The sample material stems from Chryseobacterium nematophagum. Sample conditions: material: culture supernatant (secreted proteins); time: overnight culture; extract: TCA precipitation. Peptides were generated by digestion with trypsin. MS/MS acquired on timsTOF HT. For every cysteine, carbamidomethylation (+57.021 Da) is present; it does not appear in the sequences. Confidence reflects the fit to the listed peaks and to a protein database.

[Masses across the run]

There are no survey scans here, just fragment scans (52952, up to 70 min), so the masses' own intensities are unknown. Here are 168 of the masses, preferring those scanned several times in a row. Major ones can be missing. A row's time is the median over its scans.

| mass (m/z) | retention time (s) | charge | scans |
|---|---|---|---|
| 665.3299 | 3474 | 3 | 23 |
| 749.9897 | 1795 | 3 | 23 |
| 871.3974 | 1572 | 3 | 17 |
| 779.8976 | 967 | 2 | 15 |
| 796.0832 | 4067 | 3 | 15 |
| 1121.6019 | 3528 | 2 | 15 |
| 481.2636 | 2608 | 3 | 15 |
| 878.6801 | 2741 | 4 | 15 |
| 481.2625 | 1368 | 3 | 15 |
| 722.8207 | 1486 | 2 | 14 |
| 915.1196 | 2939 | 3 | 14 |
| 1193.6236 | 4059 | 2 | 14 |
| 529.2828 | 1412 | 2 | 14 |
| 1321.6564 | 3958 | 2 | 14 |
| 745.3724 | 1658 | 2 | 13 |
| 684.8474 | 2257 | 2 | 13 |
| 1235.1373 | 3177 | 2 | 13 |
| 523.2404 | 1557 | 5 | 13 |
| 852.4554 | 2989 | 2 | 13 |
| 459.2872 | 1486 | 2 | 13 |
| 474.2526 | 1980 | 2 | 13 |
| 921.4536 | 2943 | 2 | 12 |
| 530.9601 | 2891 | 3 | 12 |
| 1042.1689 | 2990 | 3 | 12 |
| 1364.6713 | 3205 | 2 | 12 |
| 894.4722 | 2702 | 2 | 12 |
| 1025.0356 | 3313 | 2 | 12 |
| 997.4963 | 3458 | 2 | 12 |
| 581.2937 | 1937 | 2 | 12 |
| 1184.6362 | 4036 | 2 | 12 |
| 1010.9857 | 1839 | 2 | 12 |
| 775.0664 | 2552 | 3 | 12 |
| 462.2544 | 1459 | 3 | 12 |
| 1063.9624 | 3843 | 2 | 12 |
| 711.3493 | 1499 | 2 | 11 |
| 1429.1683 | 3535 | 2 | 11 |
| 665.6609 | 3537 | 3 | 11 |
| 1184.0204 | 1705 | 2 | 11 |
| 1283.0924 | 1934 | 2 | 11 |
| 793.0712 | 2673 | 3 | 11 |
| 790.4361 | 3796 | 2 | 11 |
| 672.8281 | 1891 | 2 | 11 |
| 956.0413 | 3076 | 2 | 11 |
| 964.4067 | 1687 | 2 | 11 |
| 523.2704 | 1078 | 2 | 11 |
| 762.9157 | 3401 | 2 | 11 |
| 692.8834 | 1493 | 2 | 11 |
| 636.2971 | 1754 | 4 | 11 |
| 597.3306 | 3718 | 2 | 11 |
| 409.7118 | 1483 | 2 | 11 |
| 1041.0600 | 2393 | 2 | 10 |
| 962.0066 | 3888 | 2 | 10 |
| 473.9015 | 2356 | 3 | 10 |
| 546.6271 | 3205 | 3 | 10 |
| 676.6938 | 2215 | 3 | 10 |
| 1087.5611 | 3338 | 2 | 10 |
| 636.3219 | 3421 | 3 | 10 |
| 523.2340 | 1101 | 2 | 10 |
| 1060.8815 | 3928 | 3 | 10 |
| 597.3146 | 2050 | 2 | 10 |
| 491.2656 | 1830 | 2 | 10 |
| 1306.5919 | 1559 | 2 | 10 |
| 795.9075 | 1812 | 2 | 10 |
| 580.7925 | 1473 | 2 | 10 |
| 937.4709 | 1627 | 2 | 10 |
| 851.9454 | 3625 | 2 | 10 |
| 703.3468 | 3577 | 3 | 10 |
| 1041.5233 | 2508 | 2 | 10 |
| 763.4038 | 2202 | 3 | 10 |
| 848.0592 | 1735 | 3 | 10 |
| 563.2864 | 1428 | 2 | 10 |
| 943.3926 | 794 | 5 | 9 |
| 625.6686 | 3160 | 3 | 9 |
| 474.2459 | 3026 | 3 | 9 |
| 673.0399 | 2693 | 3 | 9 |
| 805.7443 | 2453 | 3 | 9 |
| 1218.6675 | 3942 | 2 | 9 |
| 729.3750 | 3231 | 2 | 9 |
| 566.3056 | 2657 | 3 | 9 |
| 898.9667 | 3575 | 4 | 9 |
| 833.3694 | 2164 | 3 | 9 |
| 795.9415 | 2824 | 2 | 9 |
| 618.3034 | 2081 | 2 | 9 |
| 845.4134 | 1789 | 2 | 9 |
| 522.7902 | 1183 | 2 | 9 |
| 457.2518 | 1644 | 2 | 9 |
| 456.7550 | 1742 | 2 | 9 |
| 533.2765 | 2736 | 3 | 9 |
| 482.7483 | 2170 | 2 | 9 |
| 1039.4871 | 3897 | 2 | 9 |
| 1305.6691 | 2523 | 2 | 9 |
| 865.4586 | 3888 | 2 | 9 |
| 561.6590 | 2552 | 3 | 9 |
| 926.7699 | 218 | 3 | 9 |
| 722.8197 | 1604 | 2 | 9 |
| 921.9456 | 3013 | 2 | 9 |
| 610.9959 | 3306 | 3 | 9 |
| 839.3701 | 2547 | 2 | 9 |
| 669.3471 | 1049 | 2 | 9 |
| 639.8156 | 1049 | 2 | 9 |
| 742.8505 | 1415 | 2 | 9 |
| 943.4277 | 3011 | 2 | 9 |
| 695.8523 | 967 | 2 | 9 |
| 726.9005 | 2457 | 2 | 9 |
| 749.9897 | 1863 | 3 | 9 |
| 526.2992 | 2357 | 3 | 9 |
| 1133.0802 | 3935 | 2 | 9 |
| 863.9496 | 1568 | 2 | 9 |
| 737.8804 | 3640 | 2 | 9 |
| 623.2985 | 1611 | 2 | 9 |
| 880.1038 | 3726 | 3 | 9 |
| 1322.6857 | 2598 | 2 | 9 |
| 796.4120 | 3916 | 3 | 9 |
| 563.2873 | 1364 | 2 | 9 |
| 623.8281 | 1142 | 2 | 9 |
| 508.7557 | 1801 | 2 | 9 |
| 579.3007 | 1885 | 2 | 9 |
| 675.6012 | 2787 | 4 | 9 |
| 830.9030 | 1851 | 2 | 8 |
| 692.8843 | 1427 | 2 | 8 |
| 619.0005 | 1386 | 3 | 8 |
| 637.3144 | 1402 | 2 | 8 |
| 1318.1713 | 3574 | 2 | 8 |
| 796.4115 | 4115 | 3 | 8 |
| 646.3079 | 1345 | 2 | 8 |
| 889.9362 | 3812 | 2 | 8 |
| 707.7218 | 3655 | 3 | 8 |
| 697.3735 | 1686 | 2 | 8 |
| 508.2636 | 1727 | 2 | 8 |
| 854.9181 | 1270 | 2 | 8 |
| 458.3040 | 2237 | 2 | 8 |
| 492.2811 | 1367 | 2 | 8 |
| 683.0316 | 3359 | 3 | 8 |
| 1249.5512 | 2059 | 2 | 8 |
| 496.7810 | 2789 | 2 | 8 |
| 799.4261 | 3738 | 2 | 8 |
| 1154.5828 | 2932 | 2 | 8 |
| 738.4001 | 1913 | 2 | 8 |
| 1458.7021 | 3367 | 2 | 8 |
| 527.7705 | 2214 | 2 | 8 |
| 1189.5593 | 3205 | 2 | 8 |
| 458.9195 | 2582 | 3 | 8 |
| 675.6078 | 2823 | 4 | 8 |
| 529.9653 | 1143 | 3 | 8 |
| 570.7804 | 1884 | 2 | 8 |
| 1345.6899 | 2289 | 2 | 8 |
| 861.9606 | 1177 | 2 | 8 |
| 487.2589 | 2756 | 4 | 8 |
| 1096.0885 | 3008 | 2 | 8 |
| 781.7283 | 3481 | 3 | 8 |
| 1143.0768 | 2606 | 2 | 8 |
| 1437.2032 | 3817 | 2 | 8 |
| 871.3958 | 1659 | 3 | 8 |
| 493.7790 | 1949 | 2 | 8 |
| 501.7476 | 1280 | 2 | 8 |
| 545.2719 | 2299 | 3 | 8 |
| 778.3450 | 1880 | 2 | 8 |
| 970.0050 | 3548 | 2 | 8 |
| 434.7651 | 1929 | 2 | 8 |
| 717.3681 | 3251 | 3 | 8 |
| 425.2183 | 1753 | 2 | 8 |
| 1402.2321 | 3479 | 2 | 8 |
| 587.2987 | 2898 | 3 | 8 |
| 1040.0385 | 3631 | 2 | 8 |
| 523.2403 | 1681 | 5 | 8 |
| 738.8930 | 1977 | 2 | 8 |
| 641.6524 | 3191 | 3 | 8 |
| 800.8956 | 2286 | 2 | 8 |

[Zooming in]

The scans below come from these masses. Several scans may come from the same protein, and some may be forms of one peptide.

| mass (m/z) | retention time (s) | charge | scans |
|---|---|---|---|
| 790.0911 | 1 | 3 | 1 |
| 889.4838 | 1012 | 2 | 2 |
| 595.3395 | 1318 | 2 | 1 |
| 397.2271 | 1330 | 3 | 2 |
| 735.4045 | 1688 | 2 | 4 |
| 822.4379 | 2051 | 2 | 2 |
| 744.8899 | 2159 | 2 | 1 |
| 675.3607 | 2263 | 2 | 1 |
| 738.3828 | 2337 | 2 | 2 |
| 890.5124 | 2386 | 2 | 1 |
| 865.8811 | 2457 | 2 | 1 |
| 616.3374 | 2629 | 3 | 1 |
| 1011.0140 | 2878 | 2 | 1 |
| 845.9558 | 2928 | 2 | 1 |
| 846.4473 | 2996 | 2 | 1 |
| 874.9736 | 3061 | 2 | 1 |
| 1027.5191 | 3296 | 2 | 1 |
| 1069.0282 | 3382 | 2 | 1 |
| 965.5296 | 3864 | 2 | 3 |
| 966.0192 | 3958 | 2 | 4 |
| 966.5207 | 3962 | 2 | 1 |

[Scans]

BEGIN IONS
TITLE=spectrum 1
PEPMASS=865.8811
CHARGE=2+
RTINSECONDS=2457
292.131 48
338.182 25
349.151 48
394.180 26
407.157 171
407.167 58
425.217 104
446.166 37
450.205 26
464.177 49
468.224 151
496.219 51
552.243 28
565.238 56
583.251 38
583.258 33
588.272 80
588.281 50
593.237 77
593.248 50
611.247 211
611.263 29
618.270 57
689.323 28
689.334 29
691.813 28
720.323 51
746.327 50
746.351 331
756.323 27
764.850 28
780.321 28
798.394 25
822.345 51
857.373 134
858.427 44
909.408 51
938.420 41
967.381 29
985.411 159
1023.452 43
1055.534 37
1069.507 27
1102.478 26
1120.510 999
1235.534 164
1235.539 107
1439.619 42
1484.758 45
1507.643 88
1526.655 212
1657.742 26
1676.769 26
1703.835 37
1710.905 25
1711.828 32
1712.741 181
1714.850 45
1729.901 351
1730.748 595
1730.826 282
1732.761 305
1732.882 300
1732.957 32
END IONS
Matched peaks: 338.18 is y2+, 425.22 is y3+, 588.28 is y4+, 689.32 is y5+, 746.35 is y6+, 909.41 is y7+, 1023.45 is y8+, 1120.51 is y9+, 1235.53 is y10+, 618.27 is y10++, 691.81 is y11++, 1439.62 is y12+, 720.32 is y12++, 1526.66 is y13+, 292.13 is b3+, 349.15 is b4+, 496.22 is b5+, 611.25 is b6+, 822.35 is b8+, 985.41 is b9+, 1102.48 is y9-H2O+, 552.24 is y9-NH3++, 593.24 is b6-H2O+, 967.38 is b9-H2O+, 468.22 is a5+, 583.25 is a6+, 857.37 is parent-NH3++, 1730.75 is parent+, 407.16 is internal SGFD
Best candidate: GFSGFDPNYGTYSYR, very strong
Source protein: TonB-dependent receptor (D1632_16380, A0A3M7L656)

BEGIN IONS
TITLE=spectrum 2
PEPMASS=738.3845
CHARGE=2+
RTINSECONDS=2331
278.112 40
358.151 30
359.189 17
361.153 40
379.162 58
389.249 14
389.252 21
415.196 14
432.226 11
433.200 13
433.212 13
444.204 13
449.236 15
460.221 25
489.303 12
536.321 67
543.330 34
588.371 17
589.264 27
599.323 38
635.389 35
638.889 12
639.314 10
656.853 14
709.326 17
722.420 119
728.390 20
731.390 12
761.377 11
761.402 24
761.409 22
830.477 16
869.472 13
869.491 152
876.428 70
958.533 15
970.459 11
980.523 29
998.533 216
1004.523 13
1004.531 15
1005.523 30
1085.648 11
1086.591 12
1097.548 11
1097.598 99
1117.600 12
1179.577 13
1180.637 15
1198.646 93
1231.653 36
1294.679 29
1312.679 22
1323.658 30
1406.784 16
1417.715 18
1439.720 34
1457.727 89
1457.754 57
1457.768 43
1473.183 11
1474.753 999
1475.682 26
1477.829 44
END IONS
Matched peaks: 389.25 is y4+, 536.32 is y5+, 635.39 is y6+, 722.42 is y7+, 869.49 is y8+, 998.53 is y9+, 1097.60 is y10+, 1198.65 is y11+, 656.85 is y12++, 278.11 is b2+, 379.16 is b3+, 980.52 is y9-H2O+, 1180.64 is y11-H2O+, 1294.68 is y12-H2O+, 361.15 is b3-H2O+, 460.22 is b4-H2O+, 589.26 is b5-H2O+
Best candidate: YNTVEFSVFGGKK, very strong
Source protein: Acyloxyacyl hydrolase (D1632_14040, A0A3M7L7X8)

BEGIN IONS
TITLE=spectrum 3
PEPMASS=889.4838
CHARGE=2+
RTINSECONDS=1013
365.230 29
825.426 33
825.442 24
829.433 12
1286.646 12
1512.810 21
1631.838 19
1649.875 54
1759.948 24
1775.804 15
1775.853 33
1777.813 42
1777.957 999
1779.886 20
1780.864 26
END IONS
Matched peaks: 829.43 is y8+, 1512.81 is y15+, 1649.88 is y16+, 825.43 is y16++, 365.23 is b3+, 1631.84 is b16+, 1777.96 is parent+
Best candidate: KHVKPSASNPQGGITEK, strong
Source protein: Large ribosomal subunit protein uL24 (rplX, A0A3M7LGC5)

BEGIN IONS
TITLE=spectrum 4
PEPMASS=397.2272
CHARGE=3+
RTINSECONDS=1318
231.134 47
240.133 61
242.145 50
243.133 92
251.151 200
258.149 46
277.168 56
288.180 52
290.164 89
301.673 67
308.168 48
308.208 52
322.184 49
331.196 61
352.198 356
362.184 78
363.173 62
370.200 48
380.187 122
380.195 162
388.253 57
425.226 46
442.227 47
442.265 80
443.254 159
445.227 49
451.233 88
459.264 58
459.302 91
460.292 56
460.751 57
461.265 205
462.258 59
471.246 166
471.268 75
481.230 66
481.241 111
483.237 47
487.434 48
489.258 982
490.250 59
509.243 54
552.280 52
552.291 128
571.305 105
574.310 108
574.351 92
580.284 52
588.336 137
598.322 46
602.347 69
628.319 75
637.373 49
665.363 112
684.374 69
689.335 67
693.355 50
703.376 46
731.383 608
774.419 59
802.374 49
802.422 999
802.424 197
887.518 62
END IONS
Matched peaks: 388.25 is y3+, 588.34 is y5+, 251.15 is b2+, 352.20 is b3+, 489.26 is b4+, 602.35 is b5+, 301.67 is b5++, 731.38 is b6+, 802.42 is b7+, 258.15 is y2-NH3+, 442.27 is y4-NH3+, 571.31 is y5-NH3+, 461.27 is y8-H2O++, 471.25 is b4-H2O+, 243.13 is internal LE, 362.18 is internal HLE-H2O, 380.20 is internal HLE, 442.23 is internal EAIQ, 451.23 is internal HLEA, 481.24 is internal THLE
Best candidate: HLTHLEAIQK, very strong
Source protein: General stress protein (D1632_11195, A0A3M7LBM6)

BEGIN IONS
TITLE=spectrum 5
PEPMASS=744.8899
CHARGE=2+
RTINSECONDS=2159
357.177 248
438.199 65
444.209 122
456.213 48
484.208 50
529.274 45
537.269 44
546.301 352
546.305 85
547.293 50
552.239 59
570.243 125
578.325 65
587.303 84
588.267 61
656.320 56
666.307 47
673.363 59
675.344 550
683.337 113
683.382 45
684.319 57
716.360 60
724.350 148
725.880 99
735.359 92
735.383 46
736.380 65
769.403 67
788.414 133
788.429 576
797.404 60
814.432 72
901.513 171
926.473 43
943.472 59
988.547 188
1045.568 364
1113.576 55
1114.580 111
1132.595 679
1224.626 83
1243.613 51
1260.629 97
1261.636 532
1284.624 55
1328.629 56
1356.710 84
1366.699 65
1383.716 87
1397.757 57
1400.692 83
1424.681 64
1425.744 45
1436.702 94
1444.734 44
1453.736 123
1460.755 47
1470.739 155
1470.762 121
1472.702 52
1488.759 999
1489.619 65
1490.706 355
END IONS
Matched peaks: 546.30 is y5+, 675.34 is y6+, 788.43 is y7+, 901.51 is y8+, 988.55 is y9+, 1045.57 is y10+, 1132.60 is y11+, 1261.64 is y12+, 357.18 is b3+, 444.21 is b4+, 588.27 is b6+, 814.43 is b8+, 943.47 is b9+, 529.27 is y5-NH3+, 1114.58 is y11-H2O+, 1243.61 is y12-H2O+, 1356.71 is y13-H2O+, 484.21 is b5-NH3+, 570.24 is b6-H2O+, 683.34 is b7-H2O+, 684.32 is b7-NH3+, 797.40 is b8-NH3+, 736.38 is parent-NH3++, 1488.76 is parent+
Best candidate: NLESGSLLEGNTVR, very strong
Source protein: TonB-dependent receptor (D1632_16380, A0A3M7L656)

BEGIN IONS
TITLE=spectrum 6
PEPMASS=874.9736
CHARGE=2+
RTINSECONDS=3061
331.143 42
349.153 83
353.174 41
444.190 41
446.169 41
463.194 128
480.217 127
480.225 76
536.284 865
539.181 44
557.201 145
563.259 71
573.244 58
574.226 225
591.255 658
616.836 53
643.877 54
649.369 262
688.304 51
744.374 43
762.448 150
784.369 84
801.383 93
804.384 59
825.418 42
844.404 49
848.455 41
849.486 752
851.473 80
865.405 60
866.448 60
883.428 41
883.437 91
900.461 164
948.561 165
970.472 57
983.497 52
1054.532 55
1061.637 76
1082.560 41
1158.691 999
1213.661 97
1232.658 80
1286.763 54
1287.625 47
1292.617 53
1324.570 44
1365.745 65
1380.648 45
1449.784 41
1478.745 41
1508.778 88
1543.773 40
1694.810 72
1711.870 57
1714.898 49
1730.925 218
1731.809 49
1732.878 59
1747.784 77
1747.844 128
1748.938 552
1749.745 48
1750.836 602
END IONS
Matched peaks: 536.28 is y4+, 649.37 is y5+, 762.45 is y6+, 849.49 is y7+, 948.56 is y8+, 1061.64 is y9+, 1158.69 is y10+, 1286.76 is y11+, 643.88 is y11++, 349.15 is b3+, 463.19 is b4+, 591.26 is b5+, 688.30 is b6+, 801.38 is b7+, 900.46 is b8+, 1213.66 is b11+, 331.14 is b3-H2O+, 446.17 is b4-NH3+, 573.24 is b5-H2O+, 574.23 is b5-NH3+, 784.37 is b7-NH3+, 883.43 is b8-NH3+, 970.47 is b9-NH3+, 1082.56 is b10-H2O+, 563.26 is a5+, 866.45 is parent-NH3++, 1748.94 is parent+
Best candidate: FSNNQPLVSIIPTYR, very strong
Source protein: Acyloxyacyl hydrolase (D1632_14040, A0A3M7L7X8)

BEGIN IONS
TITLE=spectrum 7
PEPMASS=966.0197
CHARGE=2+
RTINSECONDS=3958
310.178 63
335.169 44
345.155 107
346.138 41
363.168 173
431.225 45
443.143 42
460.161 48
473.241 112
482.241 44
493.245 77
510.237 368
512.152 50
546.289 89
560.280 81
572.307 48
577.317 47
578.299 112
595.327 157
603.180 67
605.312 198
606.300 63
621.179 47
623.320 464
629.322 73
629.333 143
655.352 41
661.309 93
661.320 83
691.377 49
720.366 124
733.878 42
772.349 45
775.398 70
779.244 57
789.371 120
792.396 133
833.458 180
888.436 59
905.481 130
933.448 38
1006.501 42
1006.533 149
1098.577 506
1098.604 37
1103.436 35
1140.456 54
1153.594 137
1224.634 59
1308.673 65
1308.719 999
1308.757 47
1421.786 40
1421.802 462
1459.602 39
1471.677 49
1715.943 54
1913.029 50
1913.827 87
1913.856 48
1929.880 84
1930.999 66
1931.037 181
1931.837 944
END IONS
Matched peaks: 546.29 is y5+, 661.32 is y6+, 789.37 is y7+, 888.44 is y8+, 1098.58 is y10+, 1308.72 is y12+, 1421.80 is y13+, 1715.94 is y15+, 363.17 is b3+, 510.24 is b4+, 623.32 is b5+, 720.37 is b6+, 833.46 is b7+, 772.35 is y7-NH3+, 345.16 is b3-H2O+, 346.14 is b3-NH3+, 605.31 is b5-H2O+, 606.30 is b5-NH3+, 335.17 is a3+, 482.24 is a4+, 595.33 is a5+, 1931.04 is parent+
Best candidate: NTFFLPIPLVQN[+0.9840]GNDLK, very strong
Source protein: TonB-dependent receptor (D1632_16380, A0A3M7L656)

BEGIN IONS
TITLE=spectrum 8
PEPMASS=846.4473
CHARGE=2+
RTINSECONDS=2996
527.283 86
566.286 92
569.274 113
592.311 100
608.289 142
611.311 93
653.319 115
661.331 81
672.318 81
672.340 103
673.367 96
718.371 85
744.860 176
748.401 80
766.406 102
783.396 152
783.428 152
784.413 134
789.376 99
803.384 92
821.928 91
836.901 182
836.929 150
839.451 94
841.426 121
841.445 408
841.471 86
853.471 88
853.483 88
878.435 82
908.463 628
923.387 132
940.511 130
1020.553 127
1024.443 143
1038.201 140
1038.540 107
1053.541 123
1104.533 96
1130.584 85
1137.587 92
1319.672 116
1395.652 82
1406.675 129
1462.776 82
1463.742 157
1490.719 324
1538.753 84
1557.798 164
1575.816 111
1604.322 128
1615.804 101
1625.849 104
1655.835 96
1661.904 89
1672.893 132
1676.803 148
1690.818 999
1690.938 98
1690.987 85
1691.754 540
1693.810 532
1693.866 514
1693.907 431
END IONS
Matched peaks: none
Best candidate: no confident match

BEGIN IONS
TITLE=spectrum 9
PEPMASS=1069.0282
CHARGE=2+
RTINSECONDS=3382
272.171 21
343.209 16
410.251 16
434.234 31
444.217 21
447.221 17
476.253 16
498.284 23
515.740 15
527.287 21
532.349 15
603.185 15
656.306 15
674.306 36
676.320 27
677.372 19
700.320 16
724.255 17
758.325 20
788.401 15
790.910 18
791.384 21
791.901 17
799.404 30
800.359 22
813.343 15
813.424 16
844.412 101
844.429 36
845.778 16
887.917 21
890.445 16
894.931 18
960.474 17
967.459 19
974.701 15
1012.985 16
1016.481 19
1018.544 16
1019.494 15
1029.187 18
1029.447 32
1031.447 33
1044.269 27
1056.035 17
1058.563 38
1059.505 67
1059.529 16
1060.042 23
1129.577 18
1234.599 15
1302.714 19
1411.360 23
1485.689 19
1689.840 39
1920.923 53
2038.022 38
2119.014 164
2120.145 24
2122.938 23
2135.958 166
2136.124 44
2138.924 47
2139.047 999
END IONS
Matched peaks: 272.17 is y2+, 444.22 is y4+, 674.31 is y6+, 844.41 is y8+, 447.22 is b4+
Best candidate: FAIDGTNVFNTIGITEGDPR, strong
Source protein: TonB-dependent receptor (D1632_16380, A0A3M7L656)

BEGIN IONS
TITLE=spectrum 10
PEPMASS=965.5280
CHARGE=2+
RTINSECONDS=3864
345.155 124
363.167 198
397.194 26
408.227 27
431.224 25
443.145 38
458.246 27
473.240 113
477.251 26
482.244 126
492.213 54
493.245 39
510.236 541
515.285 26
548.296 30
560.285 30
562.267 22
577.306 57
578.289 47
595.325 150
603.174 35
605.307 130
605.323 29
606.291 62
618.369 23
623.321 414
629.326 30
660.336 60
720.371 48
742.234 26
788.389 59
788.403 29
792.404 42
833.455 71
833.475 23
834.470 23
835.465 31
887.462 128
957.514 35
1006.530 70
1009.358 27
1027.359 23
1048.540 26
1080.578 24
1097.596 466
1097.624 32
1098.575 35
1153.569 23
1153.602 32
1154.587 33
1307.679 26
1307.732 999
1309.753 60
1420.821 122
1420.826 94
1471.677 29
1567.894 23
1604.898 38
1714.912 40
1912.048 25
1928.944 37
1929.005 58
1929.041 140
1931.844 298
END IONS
Against scan 7, this peptide measures about 0.98 Da lighter. The peaks in common include that scan's b3+, b4+, b5+, b6+ and b7+. Moved by the same mass: scan 7's y6+ to 660.34, y7+ to 788.39, y8+ to 887.46, y10+ to 1097.60, y12+ to 1307.73.
Matched peaks: 660.34 is y6+, 788.39 is y7+, 887.46 is y8+, 1097.60 is y10+, 1307.73 is y12+, 1420.82 is y13+, 1567.89 is y14+, 363.17 is b3+, 510.24 is b4+, 623.32 is b5+, 720.37 is b6+, 833.46 is b7+, 1080.58 is y10-NH3+, 345.16 is b3-H2O+, 605.31 is b5-H2O+, 606.29 is b5-NH3+, 482.24 is a4+, 595.33 is a5+, 408.23 is internal FFL
Best candidate: NTFFLPIPLVQNGNDLK, very strong
Source protein: TonB-dependent receptor (D1632_16380, A0A3M7L656)

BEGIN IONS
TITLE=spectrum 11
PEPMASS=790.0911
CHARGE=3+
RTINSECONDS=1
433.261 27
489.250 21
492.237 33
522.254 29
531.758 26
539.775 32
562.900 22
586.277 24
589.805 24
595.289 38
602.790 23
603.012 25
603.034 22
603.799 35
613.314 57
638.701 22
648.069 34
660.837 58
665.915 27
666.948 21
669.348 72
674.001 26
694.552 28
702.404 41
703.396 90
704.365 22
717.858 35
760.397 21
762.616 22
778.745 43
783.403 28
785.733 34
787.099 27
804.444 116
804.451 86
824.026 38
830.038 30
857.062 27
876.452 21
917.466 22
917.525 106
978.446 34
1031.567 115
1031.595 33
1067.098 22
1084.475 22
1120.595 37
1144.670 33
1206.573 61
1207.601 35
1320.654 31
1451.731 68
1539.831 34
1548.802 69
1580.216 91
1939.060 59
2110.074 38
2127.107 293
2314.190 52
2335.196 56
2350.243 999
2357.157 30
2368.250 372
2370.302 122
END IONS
Matched peaks: 703.40 is y6+, 804.44 is y7+, 917.53 is y8+, 1031.57 is y9+, 1144.67 is y10+, 1939.06 is y17+, 2127.11 is y19+, 1120.60 is y20++, 669.35 is b12++, 1451.73 is b13+, 2110.07 is y19-NH3+, 489.25 is b9-H2O++, 539.78 is b10-H2O++, 1206.57 is b11-H2O+, 603.80 is b11-H2O++, 1320.65 is b12-NH3+, 660.84 is b12-NH3++, 717.86 is b13-NH3++, 2368.25 is parent+
Best candidate: QIGMEVHISTQINITNIETVK, strong
Source protein: U32 family peptidase (D1631_01570, A0A3M7TBB5)

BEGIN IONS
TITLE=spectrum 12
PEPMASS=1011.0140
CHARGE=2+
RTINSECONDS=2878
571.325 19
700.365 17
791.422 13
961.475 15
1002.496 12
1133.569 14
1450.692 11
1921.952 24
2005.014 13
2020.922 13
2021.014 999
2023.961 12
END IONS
Matched peaks: 791.42 is y7+, 1133.57 is y11+, 1450.69 is y14+, 1921.95 is y19+, 961.48 is y19++, 571.33 is b6+, 700.37 is b7+, 1002.50 is b11+, 2021.01 is parent+
Best candidate: VPGFAVETSGGEVGNNLFAR, strong
Source protein: TonB-dependent receptor (D1632_16380, A0A3M7L656)

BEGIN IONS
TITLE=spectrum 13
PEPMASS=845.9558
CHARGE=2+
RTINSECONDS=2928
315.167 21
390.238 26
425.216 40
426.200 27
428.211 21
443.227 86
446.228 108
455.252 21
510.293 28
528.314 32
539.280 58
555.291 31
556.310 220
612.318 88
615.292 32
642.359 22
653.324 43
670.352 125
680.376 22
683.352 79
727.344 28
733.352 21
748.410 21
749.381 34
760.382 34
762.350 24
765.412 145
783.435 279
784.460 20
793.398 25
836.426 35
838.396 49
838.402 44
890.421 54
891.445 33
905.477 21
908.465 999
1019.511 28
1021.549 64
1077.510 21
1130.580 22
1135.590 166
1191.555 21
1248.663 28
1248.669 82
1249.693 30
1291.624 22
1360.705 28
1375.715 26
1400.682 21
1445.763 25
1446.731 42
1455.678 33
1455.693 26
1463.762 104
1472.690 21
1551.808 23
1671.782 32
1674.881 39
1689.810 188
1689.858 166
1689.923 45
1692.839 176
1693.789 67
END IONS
Matched peaks: 555.29 is y5+, 612.32 is y6+, 683.35 is y7+, 908.47 is y9+, 1021.55 is y10+, 1135.59 is y11+, 1248.67 is y12+, 1463.76 is y14+, 315.17 is b3+, 443.23 is b4+, 556.31 is b5+, 670.35 is b6+, 783.44 is b7+, 891.45 is y9-NH3+, 446.23 is y9-NH3++, 1445.76 is y14-H2O+, 1446.73 is y14-NH3+, 425.22 is b4-H2O+, 426.20 is b4-NH3+, 539.28 is b5-NH3+, 653.32 is b6-NH3+, 528.31 is a5+, 642.36 is a6+
Best candidate: NISQLNIPQAGGGFFK, very strong
Source protein: TonB-dependent receptor (D1632_16380, A0A3M7L656)

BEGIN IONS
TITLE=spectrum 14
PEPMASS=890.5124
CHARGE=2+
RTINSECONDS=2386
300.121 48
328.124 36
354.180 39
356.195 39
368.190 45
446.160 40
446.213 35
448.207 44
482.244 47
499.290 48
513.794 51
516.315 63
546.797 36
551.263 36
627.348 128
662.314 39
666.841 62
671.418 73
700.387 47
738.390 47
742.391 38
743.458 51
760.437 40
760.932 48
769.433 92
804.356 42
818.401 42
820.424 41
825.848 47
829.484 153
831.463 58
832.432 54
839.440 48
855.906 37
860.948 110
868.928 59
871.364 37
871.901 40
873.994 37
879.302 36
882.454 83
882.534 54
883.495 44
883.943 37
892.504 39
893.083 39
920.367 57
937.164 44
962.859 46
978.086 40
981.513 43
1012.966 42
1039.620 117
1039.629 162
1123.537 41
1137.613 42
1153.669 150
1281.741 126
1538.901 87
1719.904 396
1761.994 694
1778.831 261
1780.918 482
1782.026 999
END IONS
Matched peaks: 671.42 is y6+, 829.48 is y8+, 1039.63 is y10+, 1153.67 is y11+, 1281.74 is y12+, 769.43 is y14++, 499.29 is b4+, 627.35 is b5+, 760.44 is y14-H2O++, 760.93 is y14-NH3++, 820.42 is b7-H2O+, 546.80 is b10-NH3++
Best candidate: EIQKQNPISAAALLQR, strong
Source protein: TonB-dependent receptor (D1632_16380, A0A3M7L656)

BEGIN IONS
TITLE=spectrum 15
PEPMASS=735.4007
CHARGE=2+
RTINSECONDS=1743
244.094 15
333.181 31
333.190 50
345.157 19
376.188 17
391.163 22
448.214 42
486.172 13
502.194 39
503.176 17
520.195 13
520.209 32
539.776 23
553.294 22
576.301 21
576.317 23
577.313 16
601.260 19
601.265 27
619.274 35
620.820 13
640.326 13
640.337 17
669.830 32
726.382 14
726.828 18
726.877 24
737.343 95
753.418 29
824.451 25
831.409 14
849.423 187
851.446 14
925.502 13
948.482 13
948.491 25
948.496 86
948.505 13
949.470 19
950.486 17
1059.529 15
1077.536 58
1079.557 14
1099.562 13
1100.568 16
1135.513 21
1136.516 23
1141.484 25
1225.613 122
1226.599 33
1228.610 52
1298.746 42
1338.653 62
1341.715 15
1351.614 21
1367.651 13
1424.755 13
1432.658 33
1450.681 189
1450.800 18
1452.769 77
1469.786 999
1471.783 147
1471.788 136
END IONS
Matched peaks: 553.29 is y5+, 640.33 is y6+, 753.42 is y7+, 824.45 is y8+, 925.50 is y9+, 1099.56 is y11+, 1228.61 is y12+, 1341.72 is y13+, 726.38 is parent-H2O++, 726.88 is parent-NH3++, 1469.79 is parent+, 1100.57 is y11+ 13C
Best candidate: KIESSTAISTFSAK, strong
Source protein: TonB-dependent receptor (D1632_16380, A0A3M7L656)
Looks chimeric with: ENFEVLCKDGTR (2+), giving 244.09 is b2+, 333.19 is y3+, 391.16 is b3+, 448.21 is y4+, 619.27 is b5+, 849.42 is y7+, 948.50 is y8+, 1077.54 is y9+, 1135.51 is b9+, 1338.65 is y11+

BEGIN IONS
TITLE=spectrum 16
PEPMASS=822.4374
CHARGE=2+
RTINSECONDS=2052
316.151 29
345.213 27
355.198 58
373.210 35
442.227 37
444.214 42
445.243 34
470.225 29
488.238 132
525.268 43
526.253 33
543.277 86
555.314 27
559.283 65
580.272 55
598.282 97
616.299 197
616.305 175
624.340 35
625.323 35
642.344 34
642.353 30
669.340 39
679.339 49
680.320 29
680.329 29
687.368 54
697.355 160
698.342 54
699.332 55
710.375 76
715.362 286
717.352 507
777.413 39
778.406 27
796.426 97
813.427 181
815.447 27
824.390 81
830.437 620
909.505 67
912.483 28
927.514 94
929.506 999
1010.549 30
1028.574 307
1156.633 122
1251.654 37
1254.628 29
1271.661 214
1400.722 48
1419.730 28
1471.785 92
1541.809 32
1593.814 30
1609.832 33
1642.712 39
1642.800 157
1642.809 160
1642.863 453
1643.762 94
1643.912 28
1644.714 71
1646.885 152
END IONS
Matched peaks: 445.24 is y4+, 559.28 is y5+, 616.31 is y6+, 717.35 is y7+, 830.44 is y8+, 929.51 is y9+, 1156.63 is y11+, 1271.66 is y12+, 1471.79 is y14+, 373.21 is b4+, 488.24 is b5+, 616.30 is b6+, 715.36 is b7+, 927.51 is b9+, 1028.57 is b10+, 1400.72 is b14+, 699.33 is y7-H2O+, 912.48 is y9-NH3+, 1254.63 is y12-NH3+, 355.20 is b4-H2O+, 470.23 is b5-H2O+, 598.28 is b6-H2O+, 697.36 is b7-H2O+, 698.34 is b7-NH3+, 796.43 is b8-H2O+, 909.51 is b9-H2O+, 1010.55 is b10-H2O+, 345.21 is a4+, 687.37 is a7+, 813.43 is parent-H2O++, 316.15 is internal SID, 442.23 is internal DQVV
Best candidate: TASIDQVVITGNSNPK, very strong
Source protein: TonB-dependent receptor (D1632_16380, A0A3M7L656)

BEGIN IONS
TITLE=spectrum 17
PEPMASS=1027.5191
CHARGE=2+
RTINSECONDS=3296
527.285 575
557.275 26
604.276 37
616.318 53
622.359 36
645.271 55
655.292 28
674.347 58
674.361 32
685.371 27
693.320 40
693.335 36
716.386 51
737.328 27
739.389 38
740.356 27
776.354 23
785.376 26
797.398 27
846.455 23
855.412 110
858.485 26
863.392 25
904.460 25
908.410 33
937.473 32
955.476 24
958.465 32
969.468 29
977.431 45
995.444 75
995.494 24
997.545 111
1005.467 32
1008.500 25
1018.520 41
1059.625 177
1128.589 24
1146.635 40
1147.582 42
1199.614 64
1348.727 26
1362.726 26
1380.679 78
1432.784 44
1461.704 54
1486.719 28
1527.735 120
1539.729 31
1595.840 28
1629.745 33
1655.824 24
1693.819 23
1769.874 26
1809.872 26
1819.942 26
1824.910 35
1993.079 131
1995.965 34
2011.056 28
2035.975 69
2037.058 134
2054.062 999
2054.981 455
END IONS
Matched peaks: 622.36 is y5+, 1059.63 is y10+, 1432.78 is y14+, 1595.84 is y15+, 693.32 is b8+, 908.41 is b10+, 995.44 is b11+, 1693.82 is b18+, 846.46 is y16-NH3++, 604.28 is b7-H2O+, 776.35 is b9-H2O+, 977.43 is b11-H2O+, 1018.52 is parent-H2O++, 2054.06 is parent+
Best candidate: GGSGSIYATNSPGGLINFITK, strong
Source protein: TonB-dependent receptor (D1632_16380, A0A3M7L656)

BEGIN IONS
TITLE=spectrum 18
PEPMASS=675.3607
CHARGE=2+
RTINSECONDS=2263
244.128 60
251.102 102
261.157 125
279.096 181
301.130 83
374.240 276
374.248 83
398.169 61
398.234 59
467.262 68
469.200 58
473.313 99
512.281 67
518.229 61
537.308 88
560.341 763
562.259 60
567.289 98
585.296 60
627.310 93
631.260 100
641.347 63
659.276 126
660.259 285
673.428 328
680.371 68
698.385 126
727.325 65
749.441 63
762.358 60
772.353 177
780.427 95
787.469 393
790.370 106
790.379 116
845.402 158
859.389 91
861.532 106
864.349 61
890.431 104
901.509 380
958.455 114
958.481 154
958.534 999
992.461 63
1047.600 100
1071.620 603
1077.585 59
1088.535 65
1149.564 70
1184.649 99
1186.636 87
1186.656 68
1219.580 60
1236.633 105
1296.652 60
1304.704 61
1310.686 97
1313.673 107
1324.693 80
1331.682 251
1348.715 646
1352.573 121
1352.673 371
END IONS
Matched peaks: 261.16 is y2+, 374.24 is y3+, 473.31 is y4+, 560.34 is y5+, 673.43 is y6+, 787.47 is y7+, 901.51 is y8+, 958.53 is y9+, 1071.62 is y10+, 1186.64 is y11+, 279.10 is b2+, 790.37 is b7+, 244.13 is y2-NH3+, 659.28 is b6-H2O+, 660.26 is b6-NH3+, 772.35 is b7-H2O+, 859.39 is b8-H2O+, 958.46 is b9-H2O+, 251.10 is a2+
Best candidate: YDLGNNISVINK, very strong
Source protein: TonB-dependent receptor (D1632_16380, A0A3M7L656)

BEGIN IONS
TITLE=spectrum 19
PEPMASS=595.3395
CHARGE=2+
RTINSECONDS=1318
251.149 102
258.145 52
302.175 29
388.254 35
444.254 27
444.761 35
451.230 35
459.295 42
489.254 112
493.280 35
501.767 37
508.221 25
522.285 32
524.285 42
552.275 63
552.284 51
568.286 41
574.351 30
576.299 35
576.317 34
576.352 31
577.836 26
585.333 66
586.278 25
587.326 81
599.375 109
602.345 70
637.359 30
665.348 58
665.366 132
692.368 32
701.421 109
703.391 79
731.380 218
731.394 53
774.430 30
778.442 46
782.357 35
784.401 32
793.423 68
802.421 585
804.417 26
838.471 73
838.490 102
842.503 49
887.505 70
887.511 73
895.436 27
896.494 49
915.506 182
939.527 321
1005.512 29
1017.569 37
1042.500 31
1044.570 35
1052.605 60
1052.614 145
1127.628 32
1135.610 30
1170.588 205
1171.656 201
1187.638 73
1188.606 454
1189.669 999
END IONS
The same neutral mass as scan 4, in a different charge state and at about the same time. The peaks in common include that scan's b2+, b4+, b5+, b6+, b7+ and y3+.
Matched peaks: 388.25 is y3+, 459.30 is y4+, 701.42 is y6+, 838.47 is y7+, 939.53 is y8+, 1052.61 is y9+, 251.15 is b2+, 489.25 is b4+, 602.35 is b5+, 731.38 is b6+, 802.42 is b7+, 915.51 is b8+, 522.29 is b9++, 258.15 is y2-NH3+, 784.40 is b7-H2O+, 703.39 is a6+, 774.43 is a7+, 887.51 is a8+, 1189.67 is parent+, 451.23 is internal HLEA
Best candidate: HLTHLEAIQK, very strong
Source protein: General stress protein (D1632_11195, A0A3M7LBM6)

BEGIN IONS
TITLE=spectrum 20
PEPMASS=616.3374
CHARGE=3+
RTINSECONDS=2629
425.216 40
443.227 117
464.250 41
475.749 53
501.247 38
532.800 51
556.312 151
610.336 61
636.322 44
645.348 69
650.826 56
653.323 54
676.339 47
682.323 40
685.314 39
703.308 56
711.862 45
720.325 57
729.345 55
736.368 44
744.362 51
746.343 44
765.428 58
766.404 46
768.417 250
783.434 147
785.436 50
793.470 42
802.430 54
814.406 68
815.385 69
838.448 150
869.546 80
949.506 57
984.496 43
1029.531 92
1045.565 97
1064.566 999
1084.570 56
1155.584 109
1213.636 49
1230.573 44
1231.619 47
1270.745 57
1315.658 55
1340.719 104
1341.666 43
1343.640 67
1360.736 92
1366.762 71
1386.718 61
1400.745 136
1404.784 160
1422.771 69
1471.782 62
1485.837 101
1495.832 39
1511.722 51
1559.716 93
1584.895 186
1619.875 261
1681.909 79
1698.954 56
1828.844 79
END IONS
Against scan 13, this peptide measures about 156.09 Da heavier. The peaks in common include that scan's b4+, b5+ and b7+. Moved by the same mass: that scan's y6+ to 768.42 (y7+ here), y9+ to 1064.57 (y10+ here), y12+ to 1404.78 (y13+ here), y14+ to 1619.88 (y15+ here).
Matched peaks: 768.42 is y7+, 1064.57 is y10+, 1404.78 is y13+, 1619.88 is y15+, 443.23 is b4+, 556.31 is b5+, 783.43 is b7+, 475.75 is y9-NH3++, 425.22 is b4-H2O+, 653.32 is b6-NH3+, 765.43 is b7-H2O+, 610.34 is parent-H2O+++
Best candidate: NISQLNIPQAGGGFFKR, strong
Source protein: TonB-dependent receptor (D1632_16380, A0A3M7L656)

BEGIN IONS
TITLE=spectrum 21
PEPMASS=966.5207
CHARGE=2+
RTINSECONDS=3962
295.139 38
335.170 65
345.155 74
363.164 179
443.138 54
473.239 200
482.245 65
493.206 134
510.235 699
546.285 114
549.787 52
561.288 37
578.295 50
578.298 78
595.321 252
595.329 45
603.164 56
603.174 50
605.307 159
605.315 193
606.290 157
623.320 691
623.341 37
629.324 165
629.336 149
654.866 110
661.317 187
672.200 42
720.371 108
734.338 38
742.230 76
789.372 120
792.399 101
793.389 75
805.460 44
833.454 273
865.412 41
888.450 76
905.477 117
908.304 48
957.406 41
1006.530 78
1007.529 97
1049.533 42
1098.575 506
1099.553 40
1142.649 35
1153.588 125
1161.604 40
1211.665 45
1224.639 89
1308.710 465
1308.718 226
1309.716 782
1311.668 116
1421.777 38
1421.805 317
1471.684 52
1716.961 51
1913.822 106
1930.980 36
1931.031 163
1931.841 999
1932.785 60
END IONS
Matched peaks: 546.29 is y5+, 661.32 is y6+, 789.37 is y7+, 888.45 is y8+, 1098.58 is y10+, 549.79 is y10++, 1211.67 is y11+, 1308.72 is y12+, 654.87 is y12++, 1421.81 is y13+, 363.16 is b3+, 510.24 is b4+, 623.32 is b5+, 720.37 is b6+, 833.45 is b7+, 1142.65 is b10+, 345.16 is b3-H2O+, 493.21 is b4-NH3+, 605.31 is b5-H2O+, 606.29 is b5-NH3+, 335.17 is a3+, 595.32 is a5+, 805.46 is a7+, 1931.03 is parent+, 1309.72 is y12+ 13C
Best candidate: NTFFLPIPLVQN[+0.9840]GNDLK selected as M+1, strong
Source protein: TonB-dependent receptor (D1632_16380, A0A3M7L656)

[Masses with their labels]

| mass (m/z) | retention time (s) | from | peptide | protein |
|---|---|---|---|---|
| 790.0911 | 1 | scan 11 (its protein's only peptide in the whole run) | QIGMEVHISTQINITNIETVK | U32 family peptidase (A0A3M7TBB5) (rests on one peptide) |
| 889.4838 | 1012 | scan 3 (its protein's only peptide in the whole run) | KHVKPSASNPQGGITEK | rplX (rests on one peptide) |
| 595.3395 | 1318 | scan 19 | HLTHLEAIQK | General stress protein (A0A3M7LBM6) |
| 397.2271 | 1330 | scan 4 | HLTHLEAIQK | General stress protein (A0A3M7LBM6) |
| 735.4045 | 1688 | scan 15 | KIESSTAISTFSAK | TonB-dependent receptor (A0A3M7L656) |
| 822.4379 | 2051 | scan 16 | TASIDQVVITGNSNPK | TonB-dependent receptor (A0A3M7L656) |
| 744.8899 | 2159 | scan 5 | NLESGSLLEGNTVR | TonB-dependent receptor (A0A3M7L656) |
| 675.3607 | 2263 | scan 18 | YDLGNNISVINK | TonB-dependent receptor (A0A3M7L656) |
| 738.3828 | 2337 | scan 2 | YNTVEFSVFGGKK | Acyloxyacyl hydrolase (A0A3M7L7X8) |
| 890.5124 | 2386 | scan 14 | EIQKQNPISAAALLQR | TonB-dependent receptor (A0A3M7L656) |
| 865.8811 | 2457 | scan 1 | GFSGFDPNYGTYSYR | TonB-dependent receptor (A0A3M7L656) |
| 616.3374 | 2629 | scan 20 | NISQLNIPQAGGGFFKR | TonB-dependent receptor (A0A3M7L656) |
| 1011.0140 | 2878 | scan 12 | VPGFAVETSGGEVGNNLFAR | TonB-dependent receptor (A0A3M7L656) |
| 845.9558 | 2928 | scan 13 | NISQLNIPQAGGGFFK | TonB-dependent receptor (A0A3M7L656) |
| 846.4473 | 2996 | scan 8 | unknown | - |
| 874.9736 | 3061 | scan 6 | FSNNQPLVSIIPTYR | Acyloxyacyl hydrolase (A0A3M7L7X8) |
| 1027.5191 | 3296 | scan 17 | GGSGSIYATNSPGGLINFITK | TonB-dependent receptor (A0A3M7L656) |
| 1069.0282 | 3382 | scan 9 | FAIDGTNVFNTIGITEGDPR | TonB-dependent receptor (A0A3M7L656) |
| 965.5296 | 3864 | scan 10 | NTFFLPIPLVQNGNDLK | TonB-dependent receptor (A0A3M7L656) |
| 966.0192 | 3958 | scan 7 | NTFFLPIPLVQN[+0.9840]GNDLK | TonB-dependent receptor (A0A3M7L656) |
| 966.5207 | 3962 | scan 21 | NTFFLPIPLVQN[+0.9840]GNDLK selected as M+1 | TonB-dependent receptor (A0A3M7L656) |

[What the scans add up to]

- Scans 1, 5, 7, 9, 10, 12, 13, 14, 15, 16, 17, 18, 20 and 21: 12 peptides of TonB-dependent receptor (D1632_16380, A0A3M7L656). These scans cover residues 32-47, 49-98, 147-167, 253-301, 320-331, 689-702 and 762-781 of its 809 residues.
- Scans 2 and 6: 2 peptides of Acyloxyacyl hydrolase (D1632_14040, A0A3M7L7X8). These scans cover residues 222-234 and 302-316 of its 389 residues.